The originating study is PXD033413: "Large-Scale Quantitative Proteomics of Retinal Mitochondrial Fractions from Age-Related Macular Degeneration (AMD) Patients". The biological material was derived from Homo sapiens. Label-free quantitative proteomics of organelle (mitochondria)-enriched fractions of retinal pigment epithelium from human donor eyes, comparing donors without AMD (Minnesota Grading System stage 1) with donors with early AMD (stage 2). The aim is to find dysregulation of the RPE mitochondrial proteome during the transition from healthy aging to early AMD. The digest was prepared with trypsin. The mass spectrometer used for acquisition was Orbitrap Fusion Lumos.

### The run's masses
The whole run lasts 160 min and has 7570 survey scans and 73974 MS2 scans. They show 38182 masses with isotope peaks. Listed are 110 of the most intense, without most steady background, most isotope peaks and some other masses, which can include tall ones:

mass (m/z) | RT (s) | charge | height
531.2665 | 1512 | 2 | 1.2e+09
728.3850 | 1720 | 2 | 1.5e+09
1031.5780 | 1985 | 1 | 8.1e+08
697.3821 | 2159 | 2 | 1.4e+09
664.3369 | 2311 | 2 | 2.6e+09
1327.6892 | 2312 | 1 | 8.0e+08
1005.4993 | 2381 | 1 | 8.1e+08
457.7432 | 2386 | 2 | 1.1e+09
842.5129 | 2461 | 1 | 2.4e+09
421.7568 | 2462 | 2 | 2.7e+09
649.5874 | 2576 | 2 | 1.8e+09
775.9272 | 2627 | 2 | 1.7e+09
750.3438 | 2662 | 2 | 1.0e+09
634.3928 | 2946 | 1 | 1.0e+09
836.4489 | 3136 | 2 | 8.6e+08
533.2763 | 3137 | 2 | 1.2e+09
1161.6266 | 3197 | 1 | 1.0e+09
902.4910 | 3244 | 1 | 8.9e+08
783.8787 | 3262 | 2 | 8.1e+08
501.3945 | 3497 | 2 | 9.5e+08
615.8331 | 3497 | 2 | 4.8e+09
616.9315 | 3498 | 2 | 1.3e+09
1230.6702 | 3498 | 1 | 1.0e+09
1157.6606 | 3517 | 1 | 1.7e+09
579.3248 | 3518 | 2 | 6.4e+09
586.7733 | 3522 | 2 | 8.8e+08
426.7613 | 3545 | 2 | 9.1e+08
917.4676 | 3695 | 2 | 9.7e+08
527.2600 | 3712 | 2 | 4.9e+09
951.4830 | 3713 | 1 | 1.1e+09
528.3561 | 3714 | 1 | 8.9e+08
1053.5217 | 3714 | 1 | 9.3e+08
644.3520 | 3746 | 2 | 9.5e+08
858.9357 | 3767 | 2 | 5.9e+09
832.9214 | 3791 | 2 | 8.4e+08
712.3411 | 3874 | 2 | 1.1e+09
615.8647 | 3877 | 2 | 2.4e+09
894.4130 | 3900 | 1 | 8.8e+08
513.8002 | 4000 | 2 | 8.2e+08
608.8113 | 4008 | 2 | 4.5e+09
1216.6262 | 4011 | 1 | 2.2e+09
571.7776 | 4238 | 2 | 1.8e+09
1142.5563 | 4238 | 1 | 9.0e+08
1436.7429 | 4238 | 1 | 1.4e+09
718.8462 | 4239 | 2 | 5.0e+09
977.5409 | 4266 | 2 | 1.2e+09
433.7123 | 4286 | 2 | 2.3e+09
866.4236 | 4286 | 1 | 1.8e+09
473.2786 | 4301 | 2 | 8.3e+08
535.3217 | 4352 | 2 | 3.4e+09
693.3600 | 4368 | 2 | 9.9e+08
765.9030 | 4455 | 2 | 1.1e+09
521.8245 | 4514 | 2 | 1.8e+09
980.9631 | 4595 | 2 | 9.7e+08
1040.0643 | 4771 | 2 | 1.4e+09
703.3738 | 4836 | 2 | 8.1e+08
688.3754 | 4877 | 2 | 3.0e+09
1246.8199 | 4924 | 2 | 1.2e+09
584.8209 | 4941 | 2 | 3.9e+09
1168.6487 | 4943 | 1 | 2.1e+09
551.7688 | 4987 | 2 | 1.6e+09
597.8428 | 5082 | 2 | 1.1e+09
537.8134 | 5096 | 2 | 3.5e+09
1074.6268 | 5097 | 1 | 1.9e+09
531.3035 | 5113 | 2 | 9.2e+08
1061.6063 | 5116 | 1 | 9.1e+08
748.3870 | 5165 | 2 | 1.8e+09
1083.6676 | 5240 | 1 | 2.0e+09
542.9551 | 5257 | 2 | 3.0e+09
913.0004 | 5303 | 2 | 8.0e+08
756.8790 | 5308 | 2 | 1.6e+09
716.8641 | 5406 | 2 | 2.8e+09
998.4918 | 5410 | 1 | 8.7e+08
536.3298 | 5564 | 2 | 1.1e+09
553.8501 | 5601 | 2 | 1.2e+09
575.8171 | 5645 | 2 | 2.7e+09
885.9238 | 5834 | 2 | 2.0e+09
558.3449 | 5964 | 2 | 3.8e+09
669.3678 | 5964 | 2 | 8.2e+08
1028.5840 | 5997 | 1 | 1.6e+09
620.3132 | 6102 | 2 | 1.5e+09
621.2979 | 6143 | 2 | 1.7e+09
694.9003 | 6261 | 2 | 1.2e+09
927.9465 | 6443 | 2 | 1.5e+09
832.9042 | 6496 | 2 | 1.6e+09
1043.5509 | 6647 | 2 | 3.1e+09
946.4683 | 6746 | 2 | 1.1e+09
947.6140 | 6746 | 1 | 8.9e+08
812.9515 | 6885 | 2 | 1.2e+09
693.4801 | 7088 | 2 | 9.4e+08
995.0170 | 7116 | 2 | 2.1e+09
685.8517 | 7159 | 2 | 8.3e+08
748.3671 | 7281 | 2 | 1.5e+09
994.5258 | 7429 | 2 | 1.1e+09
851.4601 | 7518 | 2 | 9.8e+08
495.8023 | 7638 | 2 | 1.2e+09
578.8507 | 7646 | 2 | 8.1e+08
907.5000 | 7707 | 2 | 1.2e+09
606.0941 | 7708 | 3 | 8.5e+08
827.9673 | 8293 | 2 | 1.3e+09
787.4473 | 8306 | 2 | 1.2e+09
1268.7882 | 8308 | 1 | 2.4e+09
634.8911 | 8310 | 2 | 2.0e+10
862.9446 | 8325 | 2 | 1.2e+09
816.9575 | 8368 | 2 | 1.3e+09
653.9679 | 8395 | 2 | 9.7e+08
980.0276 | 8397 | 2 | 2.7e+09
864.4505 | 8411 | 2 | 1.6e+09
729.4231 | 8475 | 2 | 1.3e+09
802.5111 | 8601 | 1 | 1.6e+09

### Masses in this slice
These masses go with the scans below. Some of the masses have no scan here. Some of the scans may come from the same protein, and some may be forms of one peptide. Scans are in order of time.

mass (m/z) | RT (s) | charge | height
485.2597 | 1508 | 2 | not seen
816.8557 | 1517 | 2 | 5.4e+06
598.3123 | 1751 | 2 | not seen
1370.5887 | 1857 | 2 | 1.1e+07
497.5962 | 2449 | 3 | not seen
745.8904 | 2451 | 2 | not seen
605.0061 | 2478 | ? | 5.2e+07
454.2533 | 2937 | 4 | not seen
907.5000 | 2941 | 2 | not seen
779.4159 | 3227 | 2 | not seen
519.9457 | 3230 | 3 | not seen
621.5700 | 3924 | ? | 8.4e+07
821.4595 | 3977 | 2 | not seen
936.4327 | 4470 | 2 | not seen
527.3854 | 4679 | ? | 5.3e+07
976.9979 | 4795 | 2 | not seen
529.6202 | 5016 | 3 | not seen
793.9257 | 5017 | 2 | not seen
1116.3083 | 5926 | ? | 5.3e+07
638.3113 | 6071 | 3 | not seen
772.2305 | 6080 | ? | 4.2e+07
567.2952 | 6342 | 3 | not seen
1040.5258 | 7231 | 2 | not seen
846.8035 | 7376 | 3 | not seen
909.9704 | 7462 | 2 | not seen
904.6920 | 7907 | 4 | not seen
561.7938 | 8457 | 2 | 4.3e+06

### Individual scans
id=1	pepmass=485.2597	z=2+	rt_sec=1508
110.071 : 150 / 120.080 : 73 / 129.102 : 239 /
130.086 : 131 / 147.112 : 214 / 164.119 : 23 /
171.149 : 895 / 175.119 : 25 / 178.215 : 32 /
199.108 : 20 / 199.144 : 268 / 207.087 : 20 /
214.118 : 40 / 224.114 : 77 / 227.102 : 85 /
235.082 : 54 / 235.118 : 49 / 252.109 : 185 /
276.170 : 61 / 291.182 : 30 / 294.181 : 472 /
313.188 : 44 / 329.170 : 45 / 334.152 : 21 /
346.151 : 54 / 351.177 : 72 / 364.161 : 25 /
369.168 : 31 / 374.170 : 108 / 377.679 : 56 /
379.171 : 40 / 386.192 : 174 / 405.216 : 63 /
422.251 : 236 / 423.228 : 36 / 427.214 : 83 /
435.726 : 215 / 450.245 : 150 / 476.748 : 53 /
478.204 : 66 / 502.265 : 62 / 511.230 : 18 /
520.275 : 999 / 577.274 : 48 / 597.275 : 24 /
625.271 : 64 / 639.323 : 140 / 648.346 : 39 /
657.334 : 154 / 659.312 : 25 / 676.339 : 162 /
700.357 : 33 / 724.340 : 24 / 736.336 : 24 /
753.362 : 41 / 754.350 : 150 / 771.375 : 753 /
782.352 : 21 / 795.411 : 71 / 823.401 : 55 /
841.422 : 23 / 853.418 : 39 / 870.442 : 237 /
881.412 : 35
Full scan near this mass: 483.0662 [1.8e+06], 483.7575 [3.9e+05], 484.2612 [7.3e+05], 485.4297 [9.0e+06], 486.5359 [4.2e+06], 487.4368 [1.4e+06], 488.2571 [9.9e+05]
Labelled peaks: y1 +K at 147.11, y2 +F at 294.18, y4 +PE at 520.28, y5 +H at 657.33, y5^2 at 329.17, y6 +N at 771.38, y6^2 at 386.19, y7 +V at 870.44, y7^2 at 435.73, b2 +VV at 199.14, b3 +N at 313.19, b4 +H at 450.25, b6 +PE at 676.34, b7 +F at 823.40, y1-H2O at 129.10, y1-NH3 at 130.09, y2-H2O at 276.17, y3-H2O at 405.22, y4-H2O at 502.27, y5-H2O at 639.32, y6-H2O at 753.36, y6-NH3 at 754.35, y6-NH3^2 at 377.68, y7-NH3 at 853.42, y7-NH3^2 at 427.21, b6-NH3 at 659.31, a2 at 171.15, a4 at 422.25, a6 at 648.35, a7 at 795.41, parent-NH3^2 at 476.75, internal PE-CO at 199.11, internal VN at 214.12, internal NH-CO at 224.11, internal PE at 227.10, internal HP at 235.12, internal NH at 252.11, internal HPE-H2O at 346.15, internal VNH at 351.18, internal HPE at 364.16, internal PEF at 374.17, internal NHPE at 478.20, internal HPEF at 511.23, imm. H at 110.07, imm. F at 120.08
Call: VVNHPEFK (almost certain)

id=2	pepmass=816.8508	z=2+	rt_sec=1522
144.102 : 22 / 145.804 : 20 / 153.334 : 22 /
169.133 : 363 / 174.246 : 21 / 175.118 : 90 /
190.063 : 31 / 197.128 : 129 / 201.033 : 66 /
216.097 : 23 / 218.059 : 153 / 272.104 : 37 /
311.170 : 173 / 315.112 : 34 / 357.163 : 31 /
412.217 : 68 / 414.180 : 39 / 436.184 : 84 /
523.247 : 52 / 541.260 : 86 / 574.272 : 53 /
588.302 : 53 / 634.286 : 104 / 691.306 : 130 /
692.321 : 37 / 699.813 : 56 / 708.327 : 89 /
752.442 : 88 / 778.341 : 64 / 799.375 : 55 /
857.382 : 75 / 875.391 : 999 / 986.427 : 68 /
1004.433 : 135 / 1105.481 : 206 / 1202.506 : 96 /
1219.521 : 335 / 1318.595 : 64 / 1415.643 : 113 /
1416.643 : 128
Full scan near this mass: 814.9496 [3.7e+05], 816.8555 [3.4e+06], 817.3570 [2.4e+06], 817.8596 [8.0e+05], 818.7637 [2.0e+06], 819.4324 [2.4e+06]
Labelled peaks: y3 +C[+57.0215]EK at 436.18, y5 +PT at 634.29, y6 +G at 691.31, y7 +S at 778.34, y8 +P at 875.39, y9 +E at 1004.43, y10 +T at 1105.48, y11 +N at 1219.52, y12 +V at 1318.60, y13 +P at 1415.64, y13^2 at 708.33, b2 +GC[+57.0215] at 218.06, b3 +P at 315.11, b4 +V at 414.18, y8-H2O at 857.38, y9-H2O at 986.43, y11-NH3 at 1202.51, y13-NH3^2 at 699.81, a2 at 190.06, internal PV-CO at 169.13, internal PV at 197.13, internal NT at 216.10, internal PVN at 311.17, internal PVNT at 412.22, internal PVNTE at 541.26, y13+i at 1416.64
Call: GC[+57.0215]PVNTEPSGPTC[+57.0215]EK (almost certain)

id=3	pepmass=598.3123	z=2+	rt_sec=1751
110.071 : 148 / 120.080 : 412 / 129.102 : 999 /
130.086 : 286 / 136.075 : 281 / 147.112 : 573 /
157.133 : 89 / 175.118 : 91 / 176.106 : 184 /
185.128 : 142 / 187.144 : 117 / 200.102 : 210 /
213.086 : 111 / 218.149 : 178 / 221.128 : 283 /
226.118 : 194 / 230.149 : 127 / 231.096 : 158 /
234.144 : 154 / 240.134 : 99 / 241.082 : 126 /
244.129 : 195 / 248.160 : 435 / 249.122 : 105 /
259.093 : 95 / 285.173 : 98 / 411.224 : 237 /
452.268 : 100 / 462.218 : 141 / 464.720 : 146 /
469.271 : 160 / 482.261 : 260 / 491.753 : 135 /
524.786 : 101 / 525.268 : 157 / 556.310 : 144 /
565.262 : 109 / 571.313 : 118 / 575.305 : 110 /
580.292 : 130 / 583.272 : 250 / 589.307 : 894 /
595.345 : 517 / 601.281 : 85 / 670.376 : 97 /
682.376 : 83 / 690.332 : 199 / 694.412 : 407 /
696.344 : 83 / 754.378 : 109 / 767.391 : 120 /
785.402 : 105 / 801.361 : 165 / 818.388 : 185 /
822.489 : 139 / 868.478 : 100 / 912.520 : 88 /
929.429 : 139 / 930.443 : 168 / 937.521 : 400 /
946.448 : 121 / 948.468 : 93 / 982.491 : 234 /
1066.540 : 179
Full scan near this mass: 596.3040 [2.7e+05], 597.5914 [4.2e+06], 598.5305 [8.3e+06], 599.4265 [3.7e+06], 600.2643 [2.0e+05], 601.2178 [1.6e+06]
Labelled peaks: y1 +K at 147.11, y2 +T at 248.16, y3 +Y at 411.22, y4 +A at 482.26, y5 +L at 595.35, y6 +V at 694.41, y8^2 +DK at 469.27, b2 +EE at 259.09, b5 +DKV at 601.28, b7 +LA at 785.40, b8 +Y at 948.47, y1-H2O at 129.10, y1-NH3 at 130.09, y2-H2O at 230.15, y9-H2O^2 at 524.79, b2-H2O at 241.08, b5-H2O at 583.27, b7-H2O at 767.39, a2 at 231.10, parent-H2O^2 at 589.31, internal LA-CO at 157.13, internal LA at 185.13, internal DK at 244.13, imm. Y at 136.08
Call: EEDKVLAYTK (almost certain)

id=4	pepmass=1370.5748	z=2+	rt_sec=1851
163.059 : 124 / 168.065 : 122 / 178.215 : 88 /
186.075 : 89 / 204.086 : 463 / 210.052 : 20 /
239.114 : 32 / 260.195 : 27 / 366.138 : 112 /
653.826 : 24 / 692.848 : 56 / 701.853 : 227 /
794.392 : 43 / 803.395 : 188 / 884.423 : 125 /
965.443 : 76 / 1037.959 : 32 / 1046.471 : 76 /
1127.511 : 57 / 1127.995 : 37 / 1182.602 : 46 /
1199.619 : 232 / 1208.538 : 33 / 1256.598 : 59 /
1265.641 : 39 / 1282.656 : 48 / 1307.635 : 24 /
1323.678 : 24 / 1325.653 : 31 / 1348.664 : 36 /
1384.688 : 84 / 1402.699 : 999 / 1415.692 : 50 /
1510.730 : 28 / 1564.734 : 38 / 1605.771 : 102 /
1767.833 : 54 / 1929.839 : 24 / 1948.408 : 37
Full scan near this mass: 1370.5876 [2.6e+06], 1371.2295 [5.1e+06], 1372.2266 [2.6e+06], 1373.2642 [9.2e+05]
Labelled peaks: y2 +LK at 260.20, b2 +HT at 239.11, ox HexNAc-2H2O at 168.07, ox HexNAc-H2O at 186.08, ox HexNAc at 204.09, ox HexHexNAc at 366.14, Y2+Fuc^2 at 884.42, Y1+Fuc at 1564.73, Y2+Fuc at 1767.83
Call: HTNM[+15.9949]N[+1524.5336]LTQLK (highly likely)

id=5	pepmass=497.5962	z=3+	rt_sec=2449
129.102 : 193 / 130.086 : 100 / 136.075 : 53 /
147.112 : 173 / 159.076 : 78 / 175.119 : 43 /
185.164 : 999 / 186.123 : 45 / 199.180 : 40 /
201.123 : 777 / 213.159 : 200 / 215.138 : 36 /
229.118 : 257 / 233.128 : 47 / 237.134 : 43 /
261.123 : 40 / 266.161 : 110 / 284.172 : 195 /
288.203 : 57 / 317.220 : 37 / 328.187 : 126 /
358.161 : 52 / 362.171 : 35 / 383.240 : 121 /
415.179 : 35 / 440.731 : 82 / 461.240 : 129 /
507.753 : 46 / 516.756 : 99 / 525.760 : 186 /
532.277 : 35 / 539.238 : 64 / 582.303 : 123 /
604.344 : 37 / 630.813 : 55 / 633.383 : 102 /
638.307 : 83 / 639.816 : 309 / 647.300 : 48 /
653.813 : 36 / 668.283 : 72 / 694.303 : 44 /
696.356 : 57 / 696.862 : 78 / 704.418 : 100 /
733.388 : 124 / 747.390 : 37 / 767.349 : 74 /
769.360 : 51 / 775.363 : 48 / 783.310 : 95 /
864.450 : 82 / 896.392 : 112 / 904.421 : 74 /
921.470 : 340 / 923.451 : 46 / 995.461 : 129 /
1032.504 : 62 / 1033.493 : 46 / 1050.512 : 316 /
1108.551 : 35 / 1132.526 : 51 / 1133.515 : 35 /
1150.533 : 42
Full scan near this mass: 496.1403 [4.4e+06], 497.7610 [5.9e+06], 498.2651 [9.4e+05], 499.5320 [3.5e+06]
Labelled peaks: y1 +K at 147.11, y2 +H at 284.17, y3 +V at 383.24, y5 +HI at 633.38, y6 +A at 704.42, y7 +C[+57.0215] at 864.45, y8 +G at 921.47, y8^2 at 461.24, y9 +E at 1050.51, y9^2 at 525.76, y10^2 +I at 582.30, y11^2 +D at 639.82, y12^2 +I at 696.36, b2 +VI at 213.16, b3 +D at 328.19, b9 at 995.46, b10 +I at 1108.55, y1-H2O at 129.10, y1-NH3 at 130.09, y2-H2O at 266.16, y9-H2O at 1032.50, y9-NH3 at 1033.49, y9-H2O^2 at 516.76, y11-H2O^2 at 630.81, b7-H2O at 769.36, a2 at 185.16, internal ID-CO at 201.12, internal ID at 229.12, internal VH at 237.13, internal DIE at 358.16, internal DIEG at 415.18, y12^2+i at 696.86
Call: VIDIEGC[+57.0215]AHIVHK (almost certain)

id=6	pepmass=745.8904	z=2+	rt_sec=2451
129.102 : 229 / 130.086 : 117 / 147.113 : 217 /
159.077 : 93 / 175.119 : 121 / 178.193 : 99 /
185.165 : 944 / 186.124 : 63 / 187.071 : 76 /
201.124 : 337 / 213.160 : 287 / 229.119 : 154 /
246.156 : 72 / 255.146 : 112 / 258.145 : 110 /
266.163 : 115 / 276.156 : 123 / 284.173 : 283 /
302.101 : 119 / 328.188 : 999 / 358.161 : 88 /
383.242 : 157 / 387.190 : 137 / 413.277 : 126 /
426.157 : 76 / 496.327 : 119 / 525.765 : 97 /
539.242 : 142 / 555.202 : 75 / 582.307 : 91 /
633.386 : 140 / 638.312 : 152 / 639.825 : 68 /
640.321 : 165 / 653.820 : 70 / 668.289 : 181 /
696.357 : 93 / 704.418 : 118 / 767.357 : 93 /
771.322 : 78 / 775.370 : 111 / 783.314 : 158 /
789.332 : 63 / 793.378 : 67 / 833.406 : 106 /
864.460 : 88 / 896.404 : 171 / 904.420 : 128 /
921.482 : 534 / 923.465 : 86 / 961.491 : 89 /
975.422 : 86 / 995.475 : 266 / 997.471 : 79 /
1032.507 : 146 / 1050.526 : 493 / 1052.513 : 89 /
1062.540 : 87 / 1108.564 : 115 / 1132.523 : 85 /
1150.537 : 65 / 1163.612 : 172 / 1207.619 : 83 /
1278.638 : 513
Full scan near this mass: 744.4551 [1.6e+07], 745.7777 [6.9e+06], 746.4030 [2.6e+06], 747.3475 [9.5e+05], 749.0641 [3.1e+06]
The same neutral mass as scan 5, at another charge and at about the same time. The peaks in common include scan 5's y6, y7, y8, y9, y9^2, y10^2, y11^2 and y12^2.
Labelled peaks: y1 +K at 147.11, y2 +H at 284.17, y3 +V at 383.24, y4 +I at 496.33, y5 +H at 633.39, y6 +A at 704.42, y7 +C[+57.0215] at 864.46, y8 +G at 921.48, y9 +E at 1050.53, y9^2 at 525.77, y10 +I at 1163.61, y10^2 at 582.31, y11 +D at 1278.64, y11^2 at 639.83, y12^2 +I at 696.36, b2 +VI at 213.16, b3 +D at 328.19, b9 at 995.48, b10 +I at 1108.56, b11 +V at 1207.62, y1-H2O at 129.10, y1-NH3 at 130.09, y2-H2O at 266.16, y9-H2O at 1032.51, a2 at 185.17, internal EG-CO at 159.08, internal EG at 187.07, internal ID-CO at 201.12, internal ID at 229.12, internal DIE at 358.16, internal GC[+57.0215]AH at 426.16
Call: VIDIEGC[+57.0215]AHIVHK (almost certain)

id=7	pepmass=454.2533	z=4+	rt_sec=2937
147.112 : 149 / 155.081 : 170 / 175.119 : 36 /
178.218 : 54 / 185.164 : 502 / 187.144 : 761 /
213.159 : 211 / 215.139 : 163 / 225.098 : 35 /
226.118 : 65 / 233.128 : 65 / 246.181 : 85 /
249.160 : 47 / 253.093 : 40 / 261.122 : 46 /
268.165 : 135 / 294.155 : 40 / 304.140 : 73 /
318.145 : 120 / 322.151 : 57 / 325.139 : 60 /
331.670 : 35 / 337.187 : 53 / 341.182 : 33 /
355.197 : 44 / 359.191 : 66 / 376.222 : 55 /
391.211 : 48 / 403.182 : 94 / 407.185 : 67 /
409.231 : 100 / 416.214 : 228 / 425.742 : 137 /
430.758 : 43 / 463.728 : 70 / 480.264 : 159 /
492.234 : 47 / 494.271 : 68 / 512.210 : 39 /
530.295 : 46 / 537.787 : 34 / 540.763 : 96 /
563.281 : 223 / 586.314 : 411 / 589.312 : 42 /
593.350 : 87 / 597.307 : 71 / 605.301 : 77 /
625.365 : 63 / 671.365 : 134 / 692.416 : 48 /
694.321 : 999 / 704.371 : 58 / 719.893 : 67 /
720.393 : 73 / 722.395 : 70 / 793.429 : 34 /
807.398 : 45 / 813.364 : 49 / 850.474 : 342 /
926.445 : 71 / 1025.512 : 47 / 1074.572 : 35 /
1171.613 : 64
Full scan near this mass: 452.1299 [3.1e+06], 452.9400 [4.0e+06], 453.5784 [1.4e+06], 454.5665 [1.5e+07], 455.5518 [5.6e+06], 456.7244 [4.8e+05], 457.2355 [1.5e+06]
Labelled peaks: y1 +K at 147.11, y2 +V at 246.18, y5 +HEL at 625.37, y7 +PQ at 850.47, y7^2 at 425.74, y8^2 +H at 494.27, y9 +S at 1074.57, y9^2 at 537.79, y10 +P at 1171.61, y10^2 at 586.31, y10^3 at 391.21, y12^2 +GL at 671.37, y13^2 +P at 719.89, y13^3 at 480.26, b2 +VI at 213.16, b3 +Y at 376.22, b5 +PG at 530.30, a2 at 185.16, internal PGL at 268.17, internal PSH-H2O at 304.14, internal YPG at 318.15, internal PSH at 322.15, internal GLPS at 355.20, internal PGLPSH at 589.31, internal PQHEL at 605.30, internal PQHELV at 704.37, y13^2+i at 720.39
Call: VIYPGLPSHPQHELVK (almost certain)

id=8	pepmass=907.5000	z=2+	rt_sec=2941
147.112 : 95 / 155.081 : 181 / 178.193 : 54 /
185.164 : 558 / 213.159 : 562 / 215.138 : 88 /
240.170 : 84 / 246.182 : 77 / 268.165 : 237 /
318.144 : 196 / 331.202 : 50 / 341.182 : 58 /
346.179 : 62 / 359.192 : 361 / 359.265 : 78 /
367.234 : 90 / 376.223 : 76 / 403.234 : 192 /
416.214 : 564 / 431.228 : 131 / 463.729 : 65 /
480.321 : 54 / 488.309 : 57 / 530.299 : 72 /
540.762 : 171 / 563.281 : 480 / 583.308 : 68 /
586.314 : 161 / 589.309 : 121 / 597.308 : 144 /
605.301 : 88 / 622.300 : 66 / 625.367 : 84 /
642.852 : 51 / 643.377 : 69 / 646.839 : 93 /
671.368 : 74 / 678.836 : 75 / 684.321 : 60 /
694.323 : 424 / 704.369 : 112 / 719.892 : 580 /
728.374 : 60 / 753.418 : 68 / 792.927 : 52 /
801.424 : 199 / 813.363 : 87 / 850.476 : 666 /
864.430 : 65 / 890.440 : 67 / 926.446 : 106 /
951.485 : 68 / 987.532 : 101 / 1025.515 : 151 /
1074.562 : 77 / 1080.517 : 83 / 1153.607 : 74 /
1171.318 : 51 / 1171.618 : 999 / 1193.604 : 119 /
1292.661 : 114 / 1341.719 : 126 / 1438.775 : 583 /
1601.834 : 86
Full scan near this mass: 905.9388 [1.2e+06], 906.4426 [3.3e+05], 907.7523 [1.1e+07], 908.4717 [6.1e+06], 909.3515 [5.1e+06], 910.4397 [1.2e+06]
Same neutral mass as scan 7, at another charge and at about the same time. Shared peaks include scan 7's y2, y5, y7, y9, y10, y10^2, y12^2 and y13^2.
Labelled peaks: y1 +K at 147.11, y2 +V at 246.18, y3 +L at 359.27, y4 +E at 488.31, y5 +H at 625.37, y6 +Q at 753.42, y7 +P at 850.48, y8 +H at 987.53, y9 +S at 1074.56, y10 +P at 1171.62, y10^2 at 586.31, y11^2 +L at 642.85, y12 +G at 1341.72, y12^2 at 671.37, y13 +P at 1438.78, y13^2 at 719.89, y14 +Y at 1601.83, y14^2 at 801.42, b2 +VI at 213.16, b3 +Y at 376.22, b5 +PG at 530.30, b6 +L at 643.38, b13^2 at 728.37, y10-H2O at 1153.61, a2 at 185.16, internal PG at 155.08, internal PGL at 268.17, internal YPG at 318.14, internal IYPG at 431.23, internal PGLPSH at 589.31, internal PQHEL at 605.30, internal PSHPQH at 684.32, internal PQHELV at 704.37
Call: VIYPGLPSHPQHELVK (almost certain)

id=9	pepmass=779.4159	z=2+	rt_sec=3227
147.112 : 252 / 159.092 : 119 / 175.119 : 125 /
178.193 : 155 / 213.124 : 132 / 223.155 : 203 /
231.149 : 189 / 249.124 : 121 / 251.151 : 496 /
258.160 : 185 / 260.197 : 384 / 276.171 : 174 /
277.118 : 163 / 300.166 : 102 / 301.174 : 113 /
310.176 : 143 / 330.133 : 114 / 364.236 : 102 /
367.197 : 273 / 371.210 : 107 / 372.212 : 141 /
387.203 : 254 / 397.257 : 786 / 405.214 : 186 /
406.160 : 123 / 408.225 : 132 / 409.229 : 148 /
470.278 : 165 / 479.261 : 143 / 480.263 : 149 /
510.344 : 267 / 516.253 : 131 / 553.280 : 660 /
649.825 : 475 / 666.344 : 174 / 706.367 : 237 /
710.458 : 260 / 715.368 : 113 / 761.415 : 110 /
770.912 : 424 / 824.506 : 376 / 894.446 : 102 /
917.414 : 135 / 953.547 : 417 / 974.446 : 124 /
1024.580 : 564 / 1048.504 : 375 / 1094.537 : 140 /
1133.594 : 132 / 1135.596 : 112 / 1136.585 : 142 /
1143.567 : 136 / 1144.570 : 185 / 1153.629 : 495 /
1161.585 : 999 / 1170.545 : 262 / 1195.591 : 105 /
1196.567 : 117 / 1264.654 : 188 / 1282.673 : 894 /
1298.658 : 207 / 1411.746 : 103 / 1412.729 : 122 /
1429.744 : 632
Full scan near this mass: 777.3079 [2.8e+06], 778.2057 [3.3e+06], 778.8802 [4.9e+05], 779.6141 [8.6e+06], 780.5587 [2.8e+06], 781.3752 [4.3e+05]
Labelled peaks: y1 +K at 147.11, y2 +L at 260.20, y3 +H at 397.26, y4 +L at 510.34, y6 +SL at 710.46, y7 +N at 824.51, y8 +E at 953.55, y9 +A at 1024.58, y10 +E at 1153.63, y11 +E at 1282.67, y12 +F at 1429.74, y12^2 at 715.37, b2 +KF at 276.17, b3 +E at 405.21, b9 at 1048.50, b10 +L at 1161.59, b11 +H at 1298.66, b11^2 at 649.83, b12 +L at 1411.75, b12^2 at 706.37, y10-H2O at 1135.60, y10-NH3 at 1136.59, y11-H2O at 1264.65, y12-NH3 at 1412.73, b2-H2O at 258.16, b3-H2O at 387.20, b4-H2O at 516.25, b8-H2O at 917.41, b10-H2O at 1143.57, b10-NH3 at 1144.57, a10 at 1133.59, parent-NH3^2 at 770.91, internal LH-CO at 223.16, internal FE-CO at 249.12, internal LH at 251.15, internal FE at 277.12, internal EEA at 330.13, internal LLH at 364.24, internal FEE at 406.16
Call: KFEEAENSLLHLK (almost certain)

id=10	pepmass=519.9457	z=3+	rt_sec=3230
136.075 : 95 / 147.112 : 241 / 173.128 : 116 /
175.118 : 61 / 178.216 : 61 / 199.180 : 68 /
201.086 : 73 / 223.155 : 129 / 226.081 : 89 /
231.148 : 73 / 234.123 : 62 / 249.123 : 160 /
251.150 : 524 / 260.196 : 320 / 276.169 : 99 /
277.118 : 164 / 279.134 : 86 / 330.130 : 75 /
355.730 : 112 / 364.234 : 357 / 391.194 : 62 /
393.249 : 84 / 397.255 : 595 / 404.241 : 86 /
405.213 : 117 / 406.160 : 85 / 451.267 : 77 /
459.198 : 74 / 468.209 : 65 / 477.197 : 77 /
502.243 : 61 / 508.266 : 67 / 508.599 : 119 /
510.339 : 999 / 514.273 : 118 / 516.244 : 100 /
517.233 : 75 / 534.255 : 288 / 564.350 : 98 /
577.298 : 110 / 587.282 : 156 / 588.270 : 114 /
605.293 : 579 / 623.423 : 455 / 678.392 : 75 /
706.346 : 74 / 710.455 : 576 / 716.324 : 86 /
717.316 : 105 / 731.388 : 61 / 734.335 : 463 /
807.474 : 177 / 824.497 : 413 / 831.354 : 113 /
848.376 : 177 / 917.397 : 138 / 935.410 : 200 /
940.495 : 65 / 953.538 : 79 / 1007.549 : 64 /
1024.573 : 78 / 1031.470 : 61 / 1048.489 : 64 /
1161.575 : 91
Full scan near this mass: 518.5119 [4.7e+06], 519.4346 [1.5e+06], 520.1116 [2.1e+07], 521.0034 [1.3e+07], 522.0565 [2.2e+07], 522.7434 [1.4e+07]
The same neutral mass as scan 9, at another charge and at about the same time. The peaks in common include that scan's y1, y2, y3, y4, y6, y7, y8 and y9.
Labelled peaks: y1 +K at 147.11, y2 +L at 260.20, y3 +H at 397.26, y4 +L at 510.34, y5 +L at 623.42, y6 +S at 710.46, y6^2 at 355.73, y7 +N at 824.50, y8 +E at 953.54, y9 +A at 1024.57, b2 +KF at 276.17, b3 +E at 405.21, b4 +E at 534.26, b5 +A at 605.29, b6 +E at 734.34, b7 +N at 848.38, b8 +S at 935.41, b8^2 at 468.21, b9 +L at 1048.49, b10 +L at 1161.58, y7-NH3 at 807.47, y7-NH3^2 at 404.24, y9-NH3 at 1007.55, b4-H2O at 516.24, b4-NH3 at 517.23, b5-H2O at 587.28, b5-NH3 at 588.27, b6-H2O at 716.32, b7-NH3 at 831.35, b8-H2O at 917.40, b8-H2O^2 at 459.20, b9-NH3 at 1031.47, a5 at 577.30, parent-NH3^3 at 514.27, internal EA at 201.09, internal LH-CO at 223.16, internal FE-CO at 249.12, internal LH at 251.15, internal FE at 277.12, internal EEA at 330.13, internal LLH at 364.23, internal FEE at 406.16, internal SLLH at 451.27, internal FEEA at 477.20
Call: KFEEAENSLLHLK (almost certain)

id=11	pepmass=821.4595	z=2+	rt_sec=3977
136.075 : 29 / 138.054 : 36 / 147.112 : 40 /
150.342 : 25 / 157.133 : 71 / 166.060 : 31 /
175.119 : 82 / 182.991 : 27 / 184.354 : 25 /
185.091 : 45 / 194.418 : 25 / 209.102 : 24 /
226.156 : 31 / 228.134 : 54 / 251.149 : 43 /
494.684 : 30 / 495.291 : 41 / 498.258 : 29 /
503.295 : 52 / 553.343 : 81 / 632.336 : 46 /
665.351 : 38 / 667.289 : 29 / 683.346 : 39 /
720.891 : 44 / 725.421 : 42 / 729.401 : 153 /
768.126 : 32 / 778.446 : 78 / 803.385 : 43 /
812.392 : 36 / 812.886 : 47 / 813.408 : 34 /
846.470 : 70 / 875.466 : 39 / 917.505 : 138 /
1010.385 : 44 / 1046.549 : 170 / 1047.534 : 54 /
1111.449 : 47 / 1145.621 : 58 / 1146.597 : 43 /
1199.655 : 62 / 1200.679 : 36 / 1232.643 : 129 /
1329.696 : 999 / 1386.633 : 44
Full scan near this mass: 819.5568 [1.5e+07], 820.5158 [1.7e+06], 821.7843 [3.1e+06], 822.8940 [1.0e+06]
Labelled peaks: y1 +R at 175.12, y4 +SIQ at 503.30, y5 +E at 632.34, y7 +TL at 846.47, y8 +A at 917.51, y9 +E at 1046.55, y10 +V at 1145.62, y11 +S at 1232.64, y12 +P at 1329.70, y12^2 at 665.35, y13^2 +K at 729.40, b7 at 725.42, y13-NH3^2 at 720.89, b8-H2O at 778.45, a2 at 157.13, internal PS at 185.09, internal KP at 226.16
Call: AIKPSVEATLESIQR (almost certain)

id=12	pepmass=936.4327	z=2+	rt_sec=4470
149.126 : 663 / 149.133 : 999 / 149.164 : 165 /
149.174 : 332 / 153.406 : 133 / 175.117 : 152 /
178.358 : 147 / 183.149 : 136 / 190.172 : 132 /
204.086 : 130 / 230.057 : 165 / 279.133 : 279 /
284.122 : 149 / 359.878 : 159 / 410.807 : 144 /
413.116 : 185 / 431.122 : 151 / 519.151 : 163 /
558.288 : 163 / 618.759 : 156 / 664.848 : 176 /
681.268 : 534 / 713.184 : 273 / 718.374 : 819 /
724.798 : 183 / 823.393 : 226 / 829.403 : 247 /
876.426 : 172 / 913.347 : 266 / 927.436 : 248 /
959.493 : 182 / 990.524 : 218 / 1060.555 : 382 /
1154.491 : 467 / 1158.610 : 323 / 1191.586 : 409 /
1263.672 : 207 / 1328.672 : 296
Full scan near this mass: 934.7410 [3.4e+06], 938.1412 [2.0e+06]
Labelled peaks: y8 at 718.37, y11 +TLQ at 1060.56, y12 +M at 1191.59, y13 +H at 1328.67, y13^2 at 664.85, y16^2 +SEI at 829.40, b4 at 431.12, b6 +IH at 681.27, b8 +MT at 913.35, b10 +LQ at 1154.49, b4-H2O at 413.12, parent-H2O^2 at 927.44
Call: C[+39.9949]ASEIHMTLQPTAGGTSK (less likely)

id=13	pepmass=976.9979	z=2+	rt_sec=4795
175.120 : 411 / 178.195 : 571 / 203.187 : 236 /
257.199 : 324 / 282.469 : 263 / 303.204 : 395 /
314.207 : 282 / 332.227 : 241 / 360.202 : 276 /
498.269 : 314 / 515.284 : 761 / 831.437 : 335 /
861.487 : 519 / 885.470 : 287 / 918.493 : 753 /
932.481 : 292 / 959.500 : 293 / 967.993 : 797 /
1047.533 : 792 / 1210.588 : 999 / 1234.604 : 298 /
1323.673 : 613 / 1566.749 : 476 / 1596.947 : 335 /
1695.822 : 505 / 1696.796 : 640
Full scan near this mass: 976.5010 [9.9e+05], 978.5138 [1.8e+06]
Labelled peaks: y1 +R at 175.12, y3 +AN at 360.20, y7 at 831.44, y8 +S at 918.49, y9 +E at 1047.53, y10 +Y at 1210.59, y11 +L at 1323.67, y13 +NE at 1566.75, y14 +E at 1695.82, b2 +KK at 257.20, parent-NH3^2 at 967.99
Call: KKENELYESLMNIANR at M+1 (almost certain)

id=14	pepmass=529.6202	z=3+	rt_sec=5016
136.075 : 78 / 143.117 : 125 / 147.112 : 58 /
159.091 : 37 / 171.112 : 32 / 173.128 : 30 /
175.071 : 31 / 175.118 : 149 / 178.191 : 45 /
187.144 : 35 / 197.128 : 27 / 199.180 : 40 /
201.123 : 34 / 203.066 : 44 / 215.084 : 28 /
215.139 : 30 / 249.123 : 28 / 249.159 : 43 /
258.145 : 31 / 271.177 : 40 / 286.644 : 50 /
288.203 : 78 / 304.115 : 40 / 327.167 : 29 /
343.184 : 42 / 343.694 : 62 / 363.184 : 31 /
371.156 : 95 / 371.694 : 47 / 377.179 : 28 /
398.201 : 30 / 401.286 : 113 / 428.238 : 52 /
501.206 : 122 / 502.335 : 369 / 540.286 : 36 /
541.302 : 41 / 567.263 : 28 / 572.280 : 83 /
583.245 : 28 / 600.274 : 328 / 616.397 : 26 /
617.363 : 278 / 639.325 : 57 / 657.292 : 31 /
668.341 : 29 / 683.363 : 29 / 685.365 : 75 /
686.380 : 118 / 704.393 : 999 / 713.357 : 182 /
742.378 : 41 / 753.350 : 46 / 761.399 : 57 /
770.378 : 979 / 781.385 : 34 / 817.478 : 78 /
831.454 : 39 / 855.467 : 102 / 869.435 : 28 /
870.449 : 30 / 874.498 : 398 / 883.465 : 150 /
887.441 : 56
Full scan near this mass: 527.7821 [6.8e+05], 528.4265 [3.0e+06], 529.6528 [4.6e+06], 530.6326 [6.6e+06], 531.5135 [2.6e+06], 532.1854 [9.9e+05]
Labelled peaks: y1 +R at 175.12, y2 +I at 288.20, y3 +L at 401.29, y4 +T at 502.34, y5 +D at 617.36, y6 +S at 704.39, y7 +I at 817.48, y8 +G at 874.50, b4 at 501.21, b5 +V at 600.27, b6 +L at 713.36, b7 +G at 770.38, b8 +I at 883.47, y2-NH3 at 271.18, y6-H2O at 686.38, y6-H2O^2 at 343.69, b5-NH3 at 583.25, b7-NH3 at 753.35, b7-NH3^2 at 377.18, a5 at 572.28, a6 at 685.37, a8 at 855.47, internal LG-CO at 143.12, internal LG at 171.11, internal IS-CO at 173.13, internal SD-CO at 175.07, internal TL-CO at 187.14, internal TL-H2O at 197.13, internal IS at 201.12, internal SD at 203.07, internal TL at 215.14, internal GIS at 258.15, internal SDT at 304.12
Call: NDRDVLGISDTLIR (almost certain)

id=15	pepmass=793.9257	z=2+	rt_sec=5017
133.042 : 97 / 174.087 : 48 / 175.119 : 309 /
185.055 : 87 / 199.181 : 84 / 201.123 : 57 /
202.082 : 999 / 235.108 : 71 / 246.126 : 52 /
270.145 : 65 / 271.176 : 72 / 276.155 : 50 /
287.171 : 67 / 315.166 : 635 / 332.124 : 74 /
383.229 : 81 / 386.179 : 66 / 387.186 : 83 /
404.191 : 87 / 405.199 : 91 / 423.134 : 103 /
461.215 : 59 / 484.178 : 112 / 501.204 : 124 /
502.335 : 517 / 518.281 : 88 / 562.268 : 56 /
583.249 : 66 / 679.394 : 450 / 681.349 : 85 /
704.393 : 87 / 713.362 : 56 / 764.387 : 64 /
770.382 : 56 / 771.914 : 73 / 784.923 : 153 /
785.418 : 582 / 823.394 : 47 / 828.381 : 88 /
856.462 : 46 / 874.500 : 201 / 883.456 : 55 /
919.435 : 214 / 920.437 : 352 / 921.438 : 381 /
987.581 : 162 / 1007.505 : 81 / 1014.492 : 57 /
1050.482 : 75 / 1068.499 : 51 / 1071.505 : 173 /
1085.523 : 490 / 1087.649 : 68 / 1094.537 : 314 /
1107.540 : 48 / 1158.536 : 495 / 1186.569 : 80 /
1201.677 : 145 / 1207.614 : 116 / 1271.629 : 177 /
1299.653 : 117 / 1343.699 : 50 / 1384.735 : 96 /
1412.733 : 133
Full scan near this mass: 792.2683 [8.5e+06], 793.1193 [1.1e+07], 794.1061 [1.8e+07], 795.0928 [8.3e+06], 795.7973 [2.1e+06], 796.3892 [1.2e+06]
The same neutral mass as scan 14, at another charge and at about the same time. Shared peaks include scan 14's b4, b6, b7, b8, y1, y4, y6 and y8.
Labelled peaks: y1 +R at 175.12, y4 +TLI at 502.34, y6 +SD at 704.39, y8 +GI at 874.50, y9 +L at 987.58, y11 +DV at 1201.68, y12^2 +R at 679.39, b3 +NDR at 386.18, b4 +D at 501.20, b6 +VL at 713.36, b7 +G at 770.38, b8 +I at 883.46, b10 +SD at 1085.52, b11 +T at 1186.57, b12 +L at 1299.65, b13 +I at 1412.73, y2-NH3 at 271.18, b4-NH3 at 484.18, b5-NH3 at 583.25, b10-NH3 at 1068.50, a2 at 202.08, a13 at 1384.74, parent-H2O^2 at 784.92, parent-NH3^2 at 785.42, internal IS at 201.12
Call: NDRDVLGISDTLIR (almost certain)

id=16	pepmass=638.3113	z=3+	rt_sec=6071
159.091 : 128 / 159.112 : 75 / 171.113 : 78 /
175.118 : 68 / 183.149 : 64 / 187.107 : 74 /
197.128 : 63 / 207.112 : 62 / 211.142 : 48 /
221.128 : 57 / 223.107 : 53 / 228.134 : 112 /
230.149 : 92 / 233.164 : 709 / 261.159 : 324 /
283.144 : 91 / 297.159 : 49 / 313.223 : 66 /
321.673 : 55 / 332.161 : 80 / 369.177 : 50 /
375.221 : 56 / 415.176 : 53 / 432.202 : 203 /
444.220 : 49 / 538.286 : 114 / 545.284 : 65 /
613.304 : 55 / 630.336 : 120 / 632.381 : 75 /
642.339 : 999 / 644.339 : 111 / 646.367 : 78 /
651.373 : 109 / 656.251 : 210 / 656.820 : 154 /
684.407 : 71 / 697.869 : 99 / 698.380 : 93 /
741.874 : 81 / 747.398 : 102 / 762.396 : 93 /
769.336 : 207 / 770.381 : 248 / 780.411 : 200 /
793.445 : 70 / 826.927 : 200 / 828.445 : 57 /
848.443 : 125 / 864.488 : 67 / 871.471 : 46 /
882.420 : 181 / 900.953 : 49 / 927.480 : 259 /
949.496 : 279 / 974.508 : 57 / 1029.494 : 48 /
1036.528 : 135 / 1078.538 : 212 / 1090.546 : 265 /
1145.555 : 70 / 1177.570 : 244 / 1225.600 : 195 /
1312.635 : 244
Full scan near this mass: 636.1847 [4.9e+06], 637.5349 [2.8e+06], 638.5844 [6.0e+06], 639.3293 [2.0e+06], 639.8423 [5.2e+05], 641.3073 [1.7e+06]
Labelled peaks: y1 +R at 175.12, y3 +PC[+57.0215] at 432.20, y4 +L at 545.28, y5 +P at 642.34, y5^2 at 321.67, y7 +TK at 871.47, y11^2 at 697.87, y12^2 +E at 762.40, b5 at 656.25, b6 +I at 769.34, b7 +L at 882.42, y3-NH3 at 415.18
Call: C[+39.9949]FVEHILC[+57.0215]TKPLPC[+57.0215]R (more likely than not)

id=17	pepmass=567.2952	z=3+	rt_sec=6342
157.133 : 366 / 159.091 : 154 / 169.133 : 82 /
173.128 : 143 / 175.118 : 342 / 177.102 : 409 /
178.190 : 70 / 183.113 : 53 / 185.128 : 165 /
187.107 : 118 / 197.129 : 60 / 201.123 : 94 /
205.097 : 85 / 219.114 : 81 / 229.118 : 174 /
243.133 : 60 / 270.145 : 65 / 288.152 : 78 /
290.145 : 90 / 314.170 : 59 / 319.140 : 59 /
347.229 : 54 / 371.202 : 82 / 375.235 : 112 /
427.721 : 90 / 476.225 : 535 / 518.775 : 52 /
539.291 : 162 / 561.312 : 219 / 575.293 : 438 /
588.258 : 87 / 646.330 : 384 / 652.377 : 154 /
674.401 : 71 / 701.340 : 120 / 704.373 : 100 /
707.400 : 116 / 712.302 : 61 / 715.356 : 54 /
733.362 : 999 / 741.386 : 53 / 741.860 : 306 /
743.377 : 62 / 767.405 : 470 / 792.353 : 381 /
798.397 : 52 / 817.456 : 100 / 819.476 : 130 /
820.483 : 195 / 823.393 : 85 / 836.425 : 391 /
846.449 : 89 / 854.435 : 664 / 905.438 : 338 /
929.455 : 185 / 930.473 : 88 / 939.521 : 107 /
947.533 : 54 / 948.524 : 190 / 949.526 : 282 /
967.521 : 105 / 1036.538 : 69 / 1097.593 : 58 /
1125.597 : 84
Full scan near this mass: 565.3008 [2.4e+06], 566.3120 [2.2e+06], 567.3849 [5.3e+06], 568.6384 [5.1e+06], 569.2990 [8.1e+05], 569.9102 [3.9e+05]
Labelled peaks: y1 +R at 175.12, y2 +D at 290.15, y3 +W at 476.23, y4 +V at 575.29, y4^2 at 288.15, y5 +A at 646.33, y6 +S at 733.36, y7 +L at 846.45, b3 +DVR at 371.20, b5 +PA at 539.29, b6 +L at 652.38, b7 +D at 767.41, b8 +S at 854.44, b8^2 at 427.72, b9 +L at 967.52, b11 +SA at 1125.60, y6-H2O at 715.36, b3-H2O^2 at 177.10, b8-H2O at 836.43, b10-H2O at 1036.54, b10-H2O^2 at 518.78, a2 at 187.11, a9 at 939.52, a11 at 1097.59, internal AL-CO at 157.13, internal SL-CO at 173.13, internal SL-H2O at 183.11, internal AL at 185.13, internal SL at 201.12, internal LD at 229.12, imm. W at 159.09
Call: DVRPALDSLSAVWDR (almost certain)

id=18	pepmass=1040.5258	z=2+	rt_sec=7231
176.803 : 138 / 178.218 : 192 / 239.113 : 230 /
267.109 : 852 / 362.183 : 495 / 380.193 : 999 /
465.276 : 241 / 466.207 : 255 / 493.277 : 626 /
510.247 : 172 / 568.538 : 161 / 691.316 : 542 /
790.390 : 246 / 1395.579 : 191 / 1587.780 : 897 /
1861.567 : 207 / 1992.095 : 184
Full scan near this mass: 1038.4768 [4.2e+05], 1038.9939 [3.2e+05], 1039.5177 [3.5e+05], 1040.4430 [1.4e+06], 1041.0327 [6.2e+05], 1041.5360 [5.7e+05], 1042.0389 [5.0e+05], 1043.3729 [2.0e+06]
Labelled peaks: y3 +HFY at 466.21, y6 +GPA at 691.32, y7 +V at 790.39, y15 at 1587.78, b2 +HE at 267.11, b3 +L at 380.19, b4 +L at 493.28, b3-H2O at 362.18, a2 at 239.11
Call: HELLPSVNDITAVGPAHFY (highly likely)

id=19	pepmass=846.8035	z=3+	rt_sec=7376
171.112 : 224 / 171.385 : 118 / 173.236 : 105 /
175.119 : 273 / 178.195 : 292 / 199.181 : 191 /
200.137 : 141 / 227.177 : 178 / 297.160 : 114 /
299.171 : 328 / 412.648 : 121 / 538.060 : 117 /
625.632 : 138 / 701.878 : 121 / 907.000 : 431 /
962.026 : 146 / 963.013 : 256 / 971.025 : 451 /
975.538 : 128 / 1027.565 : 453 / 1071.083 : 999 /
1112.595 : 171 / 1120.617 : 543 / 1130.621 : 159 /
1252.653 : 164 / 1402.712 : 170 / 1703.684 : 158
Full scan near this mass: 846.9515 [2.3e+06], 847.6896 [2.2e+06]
Labelled peaks: y1 +R at 175.12, y10 at 1130.62, y17^2 at 907.00, y18^2 +Q at 971.03, y19^2 +I at 1027.57, y20^2 +S at 1071.08, y21^2 +V at 1120.62, b2 +GL at 171.11, b3 +Q at 299.17, y10-H2O at 1112.60, y18-H2O^2 at 962.03
Call: GLQVSIQGEAVAVRPGEDVLFVVR (highly likely)

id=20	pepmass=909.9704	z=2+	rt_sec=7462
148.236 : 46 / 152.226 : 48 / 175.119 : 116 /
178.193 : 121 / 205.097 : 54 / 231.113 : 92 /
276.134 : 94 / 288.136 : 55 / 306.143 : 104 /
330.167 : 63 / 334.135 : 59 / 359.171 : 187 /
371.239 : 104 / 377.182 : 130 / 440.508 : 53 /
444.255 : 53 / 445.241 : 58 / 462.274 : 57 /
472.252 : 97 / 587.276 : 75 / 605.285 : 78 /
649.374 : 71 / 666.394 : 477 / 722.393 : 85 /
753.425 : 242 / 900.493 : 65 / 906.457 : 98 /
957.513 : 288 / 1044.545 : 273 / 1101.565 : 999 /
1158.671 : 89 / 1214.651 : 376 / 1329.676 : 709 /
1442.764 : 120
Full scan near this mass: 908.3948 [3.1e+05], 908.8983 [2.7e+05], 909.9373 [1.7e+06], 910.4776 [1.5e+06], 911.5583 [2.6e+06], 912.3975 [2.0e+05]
Labelled peaks: y1 +R at 175.12, y3 +PV at 371.24, y6 +PPT at 666.39, y7 +S at 753.43, y8 +F at 900.49, y9 +G at 957.51, y10 +S at 1044.55, y11 +G at 1101.57, y12 +L at 1214.65, y13 +D at 1329.68, y14 +I at 1442.76, b3 +AGF at 276.13, b4 +T at 377.18, b4-H2O at 359.17, b5-H2O at 472.25, b6-H2O at 587.28, internal GF at 205.10, internal GFT-H2O at 288.14, internal GFT at 306.14, internal TID at 330.17
Call: AGFTIDLGSGFSPPTPVR (almost certain)

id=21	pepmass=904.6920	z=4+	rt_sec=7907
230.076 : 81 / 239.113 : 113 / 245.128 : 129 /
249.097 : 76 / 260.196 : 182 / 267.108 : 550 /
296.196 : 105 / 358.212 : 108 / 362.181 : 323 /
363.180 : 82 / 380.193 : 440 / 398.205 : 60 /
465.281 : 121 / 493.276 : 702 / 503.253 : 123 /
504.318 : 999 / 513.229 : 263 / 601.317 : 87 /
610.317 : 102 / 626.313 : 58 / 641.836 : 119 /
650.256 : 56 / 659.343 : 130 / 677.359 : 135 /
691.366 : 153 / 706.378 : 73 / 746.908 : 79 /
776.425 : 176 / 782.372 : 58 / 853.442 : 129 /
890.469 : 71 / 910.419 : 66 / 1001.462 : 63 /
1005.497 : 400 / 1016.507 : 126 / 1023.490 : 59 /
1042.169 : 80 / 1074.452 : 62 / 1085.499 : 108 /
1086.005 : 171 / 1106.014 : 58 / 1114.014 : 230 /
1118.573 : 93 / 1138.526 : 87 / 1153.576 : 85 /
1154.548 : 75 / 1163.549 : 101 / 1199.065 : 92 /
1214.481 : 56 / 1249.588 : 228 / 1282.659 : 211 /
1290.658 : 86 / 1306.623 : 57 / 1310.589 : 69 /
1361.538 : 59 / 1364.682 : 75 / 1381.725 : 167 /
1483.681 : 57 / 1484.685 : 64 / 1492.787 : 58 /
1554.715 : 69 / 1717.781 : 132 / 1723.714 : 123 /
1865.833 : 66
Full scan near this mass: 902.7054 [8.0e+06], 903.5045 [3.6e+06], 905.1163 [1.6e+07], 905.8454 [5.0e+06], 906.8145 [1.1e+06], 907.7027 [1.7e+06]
Compared with scan 18, this peptide measures about 1535.70 Da heavier. Recurring here: scan 18's b2, b3 and b4.
Labelled peaks: y2 +LK at 260.20, y4 +PF at 504.32, y6 +SD at 706.38, y7 +F at 853.44, y8 +Y at 1016.51, y12 at 1483.68, y13 +A at 1554.72, y14 +Y at 1717.78, y16^2 +HF at 1001.46, y18^2 +PA at 1085.50, y19^2 +G at 1114.01, y20^2 +V at 1163.55, y21^2 +A at 1199.07, y22^2 +T at 1249.59, b2 +HE at 267.11, b3 +L at 380.19, b4 +L at 493.28, b6 +PS at 677.36, b7 +V at 776.43, b8 +N at 890.47, b9 +D at 1005.50, b9^2 at 503.25, b10 +I at 1118.57, b11^2 +T at 610.32, b12 +A at 1290.66, y20-H2O^2 at 1154.55, b2-H2O at 249.10, b3-H2O at 362.18, b6-H2O at 659.34, b11-H2O^2 at 601.32, a2 at 239.11, a4 at 465.28, internal ND at 230.08, internal PF at 245.13, internal PFL at 358.21, internal PSVN at 398.21, internal PSVND at 513.23, internal PSVNDI at 626.31, y18^2+i at 1086.01, y12+i at 1484.69
Call: HELLPSVNDITAVGPAHFYATNDHYFSDPFLK (almost certain)

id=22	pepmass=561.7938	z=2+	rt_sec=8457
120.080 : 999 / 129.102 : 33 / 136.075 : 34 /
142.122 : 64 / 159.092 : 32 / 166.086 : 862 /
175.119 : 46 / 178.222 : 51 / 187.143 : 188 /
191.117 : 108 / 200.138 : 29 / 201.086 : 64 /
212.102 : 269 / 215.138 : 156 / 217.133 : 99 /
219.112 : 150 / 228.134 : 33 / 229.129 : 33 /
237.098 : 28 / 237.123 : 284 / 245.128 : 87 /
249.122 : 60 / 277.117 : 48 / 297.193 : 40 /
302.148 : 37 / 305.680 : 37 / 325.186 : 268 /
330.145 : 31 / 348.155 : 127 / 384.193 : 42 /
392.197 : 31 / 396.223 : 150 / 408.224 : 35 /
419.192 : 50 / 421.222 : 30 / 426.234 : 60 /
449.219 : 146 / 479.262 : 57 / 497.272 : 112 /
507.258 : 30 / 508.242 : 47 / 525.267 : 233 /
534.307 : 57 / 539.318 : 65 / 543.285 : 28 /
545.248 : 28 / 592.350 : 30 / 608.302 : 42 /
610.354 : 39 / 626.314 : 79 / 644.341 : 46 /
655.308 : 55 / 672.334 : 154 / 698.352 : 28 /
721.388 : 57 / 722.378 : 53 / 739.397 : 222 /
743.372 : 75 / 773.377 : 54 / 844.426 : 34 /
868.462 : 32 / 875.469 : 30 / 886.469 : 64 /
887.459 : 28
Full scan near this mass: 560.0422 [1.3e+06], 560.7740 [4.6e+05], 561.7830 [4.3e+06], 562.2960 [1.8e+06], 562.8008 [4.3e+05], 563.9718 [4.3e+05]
Labelled peaks: no assignments
Call: unidentified

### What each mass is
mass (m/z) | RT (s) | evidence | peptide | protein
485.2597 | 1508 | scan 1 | VVNHPEFK | PON2
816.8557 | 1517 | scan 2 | GC[+57.0215]PVNTEPSGPTC[+57.0215]EK | HCCS
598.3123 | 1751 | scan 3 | EEDKVLAYTK | SORCS2
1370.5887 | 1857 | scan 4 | HTNM[+15.9949]N[+1524.5336]LTQLK | PON2
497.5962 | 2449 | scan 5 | VIDIEGC[+57.0215]AHIVHK | CTH
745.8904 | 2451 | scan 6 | VIDIEGC[+57.0215]AHIVHK | CTH
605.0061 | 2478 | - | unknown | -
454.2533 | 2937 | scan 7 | VIYPGLPSHPQHELVK | CTH
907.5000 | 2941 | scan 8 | VIYPGLPSHPQHELVK | CTH
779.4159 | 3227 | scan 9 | KFEEAENSLLHLK | PON2
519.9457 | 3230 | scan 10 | KFEEAENSLLHLK | PON2
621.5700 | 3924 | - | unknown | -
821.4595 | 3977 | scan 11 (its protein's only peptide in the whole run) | AIKPSVEATLESIQR | FAM13A (rests on one peptide)
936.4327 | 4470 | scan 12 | C[+39.9949]ASEIHMTLQPTAGGTSK (only a guess) | SYNE2, if the peptide is right
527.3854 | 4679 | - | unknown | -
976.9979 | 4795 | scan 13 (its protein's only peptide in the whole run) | KKENELYESLMNIANR at M+1 | DSTYK (rests on one peptide)
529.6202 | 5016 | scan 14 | NDRDVLGISDTLIR | CTH
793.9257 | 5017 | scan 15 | NDRDVLGISDTLIR | CTH
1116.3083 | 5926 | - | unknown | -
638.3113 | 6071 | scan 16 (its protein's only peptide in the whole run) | C[+39.9949]FVEHILC[+57.0215]TKPLPC[+57.0215]R (uncertain) | NUP88, if the peptide is right (rests on one peptide)
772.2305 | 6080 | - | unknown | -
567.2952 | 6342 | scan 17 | DVRPALDSLSAVWDR | HCCS
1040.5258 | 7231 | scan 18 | HELLPSVNDITAVGPAHFY | PON2
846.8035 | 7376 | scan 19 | GLQVSIQGEAVAVRPGEDVLFVVR | SORCS2
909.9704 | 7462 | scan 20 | AGFTIDLGSGFSPPTPVR | ARMCX2
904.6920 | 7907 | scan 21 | HELLPSVNDITAVGPAHFYATNDHYFSDPFLK | PON2
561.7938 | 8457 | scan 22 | unknown | -

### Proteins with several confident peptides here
- Scans 1, 4, 9, 10, 18 and 21: 5 peptides of Serum paraoxonase/arylesterase 2 (PON2, Q15165). These scans cover residues 130-137, 144-156, 160-191 and 250-259 of its 354 residues.
- Scans 2 and 17: 2 peptides of Holocytochrome c-type synthase (HCCS, P53701). These scans cover residues 34-48 and 244-258 of its 268 residues.
- Scans 3 and 19: 2 peptides of VPS10 domain-containing receptor SorCS2 (SORCS2, Q96PQ0). These scans cover residues 259-268 and 782-805 of its 1159 residues.
- Scans 5, 6, 7, 8, 14 and 15: 3 peptides of Cystathionine gamma-lyase (CTH, P32929). These scans cover residues 166-178, 289-304 and 362-375 of its 405 residues.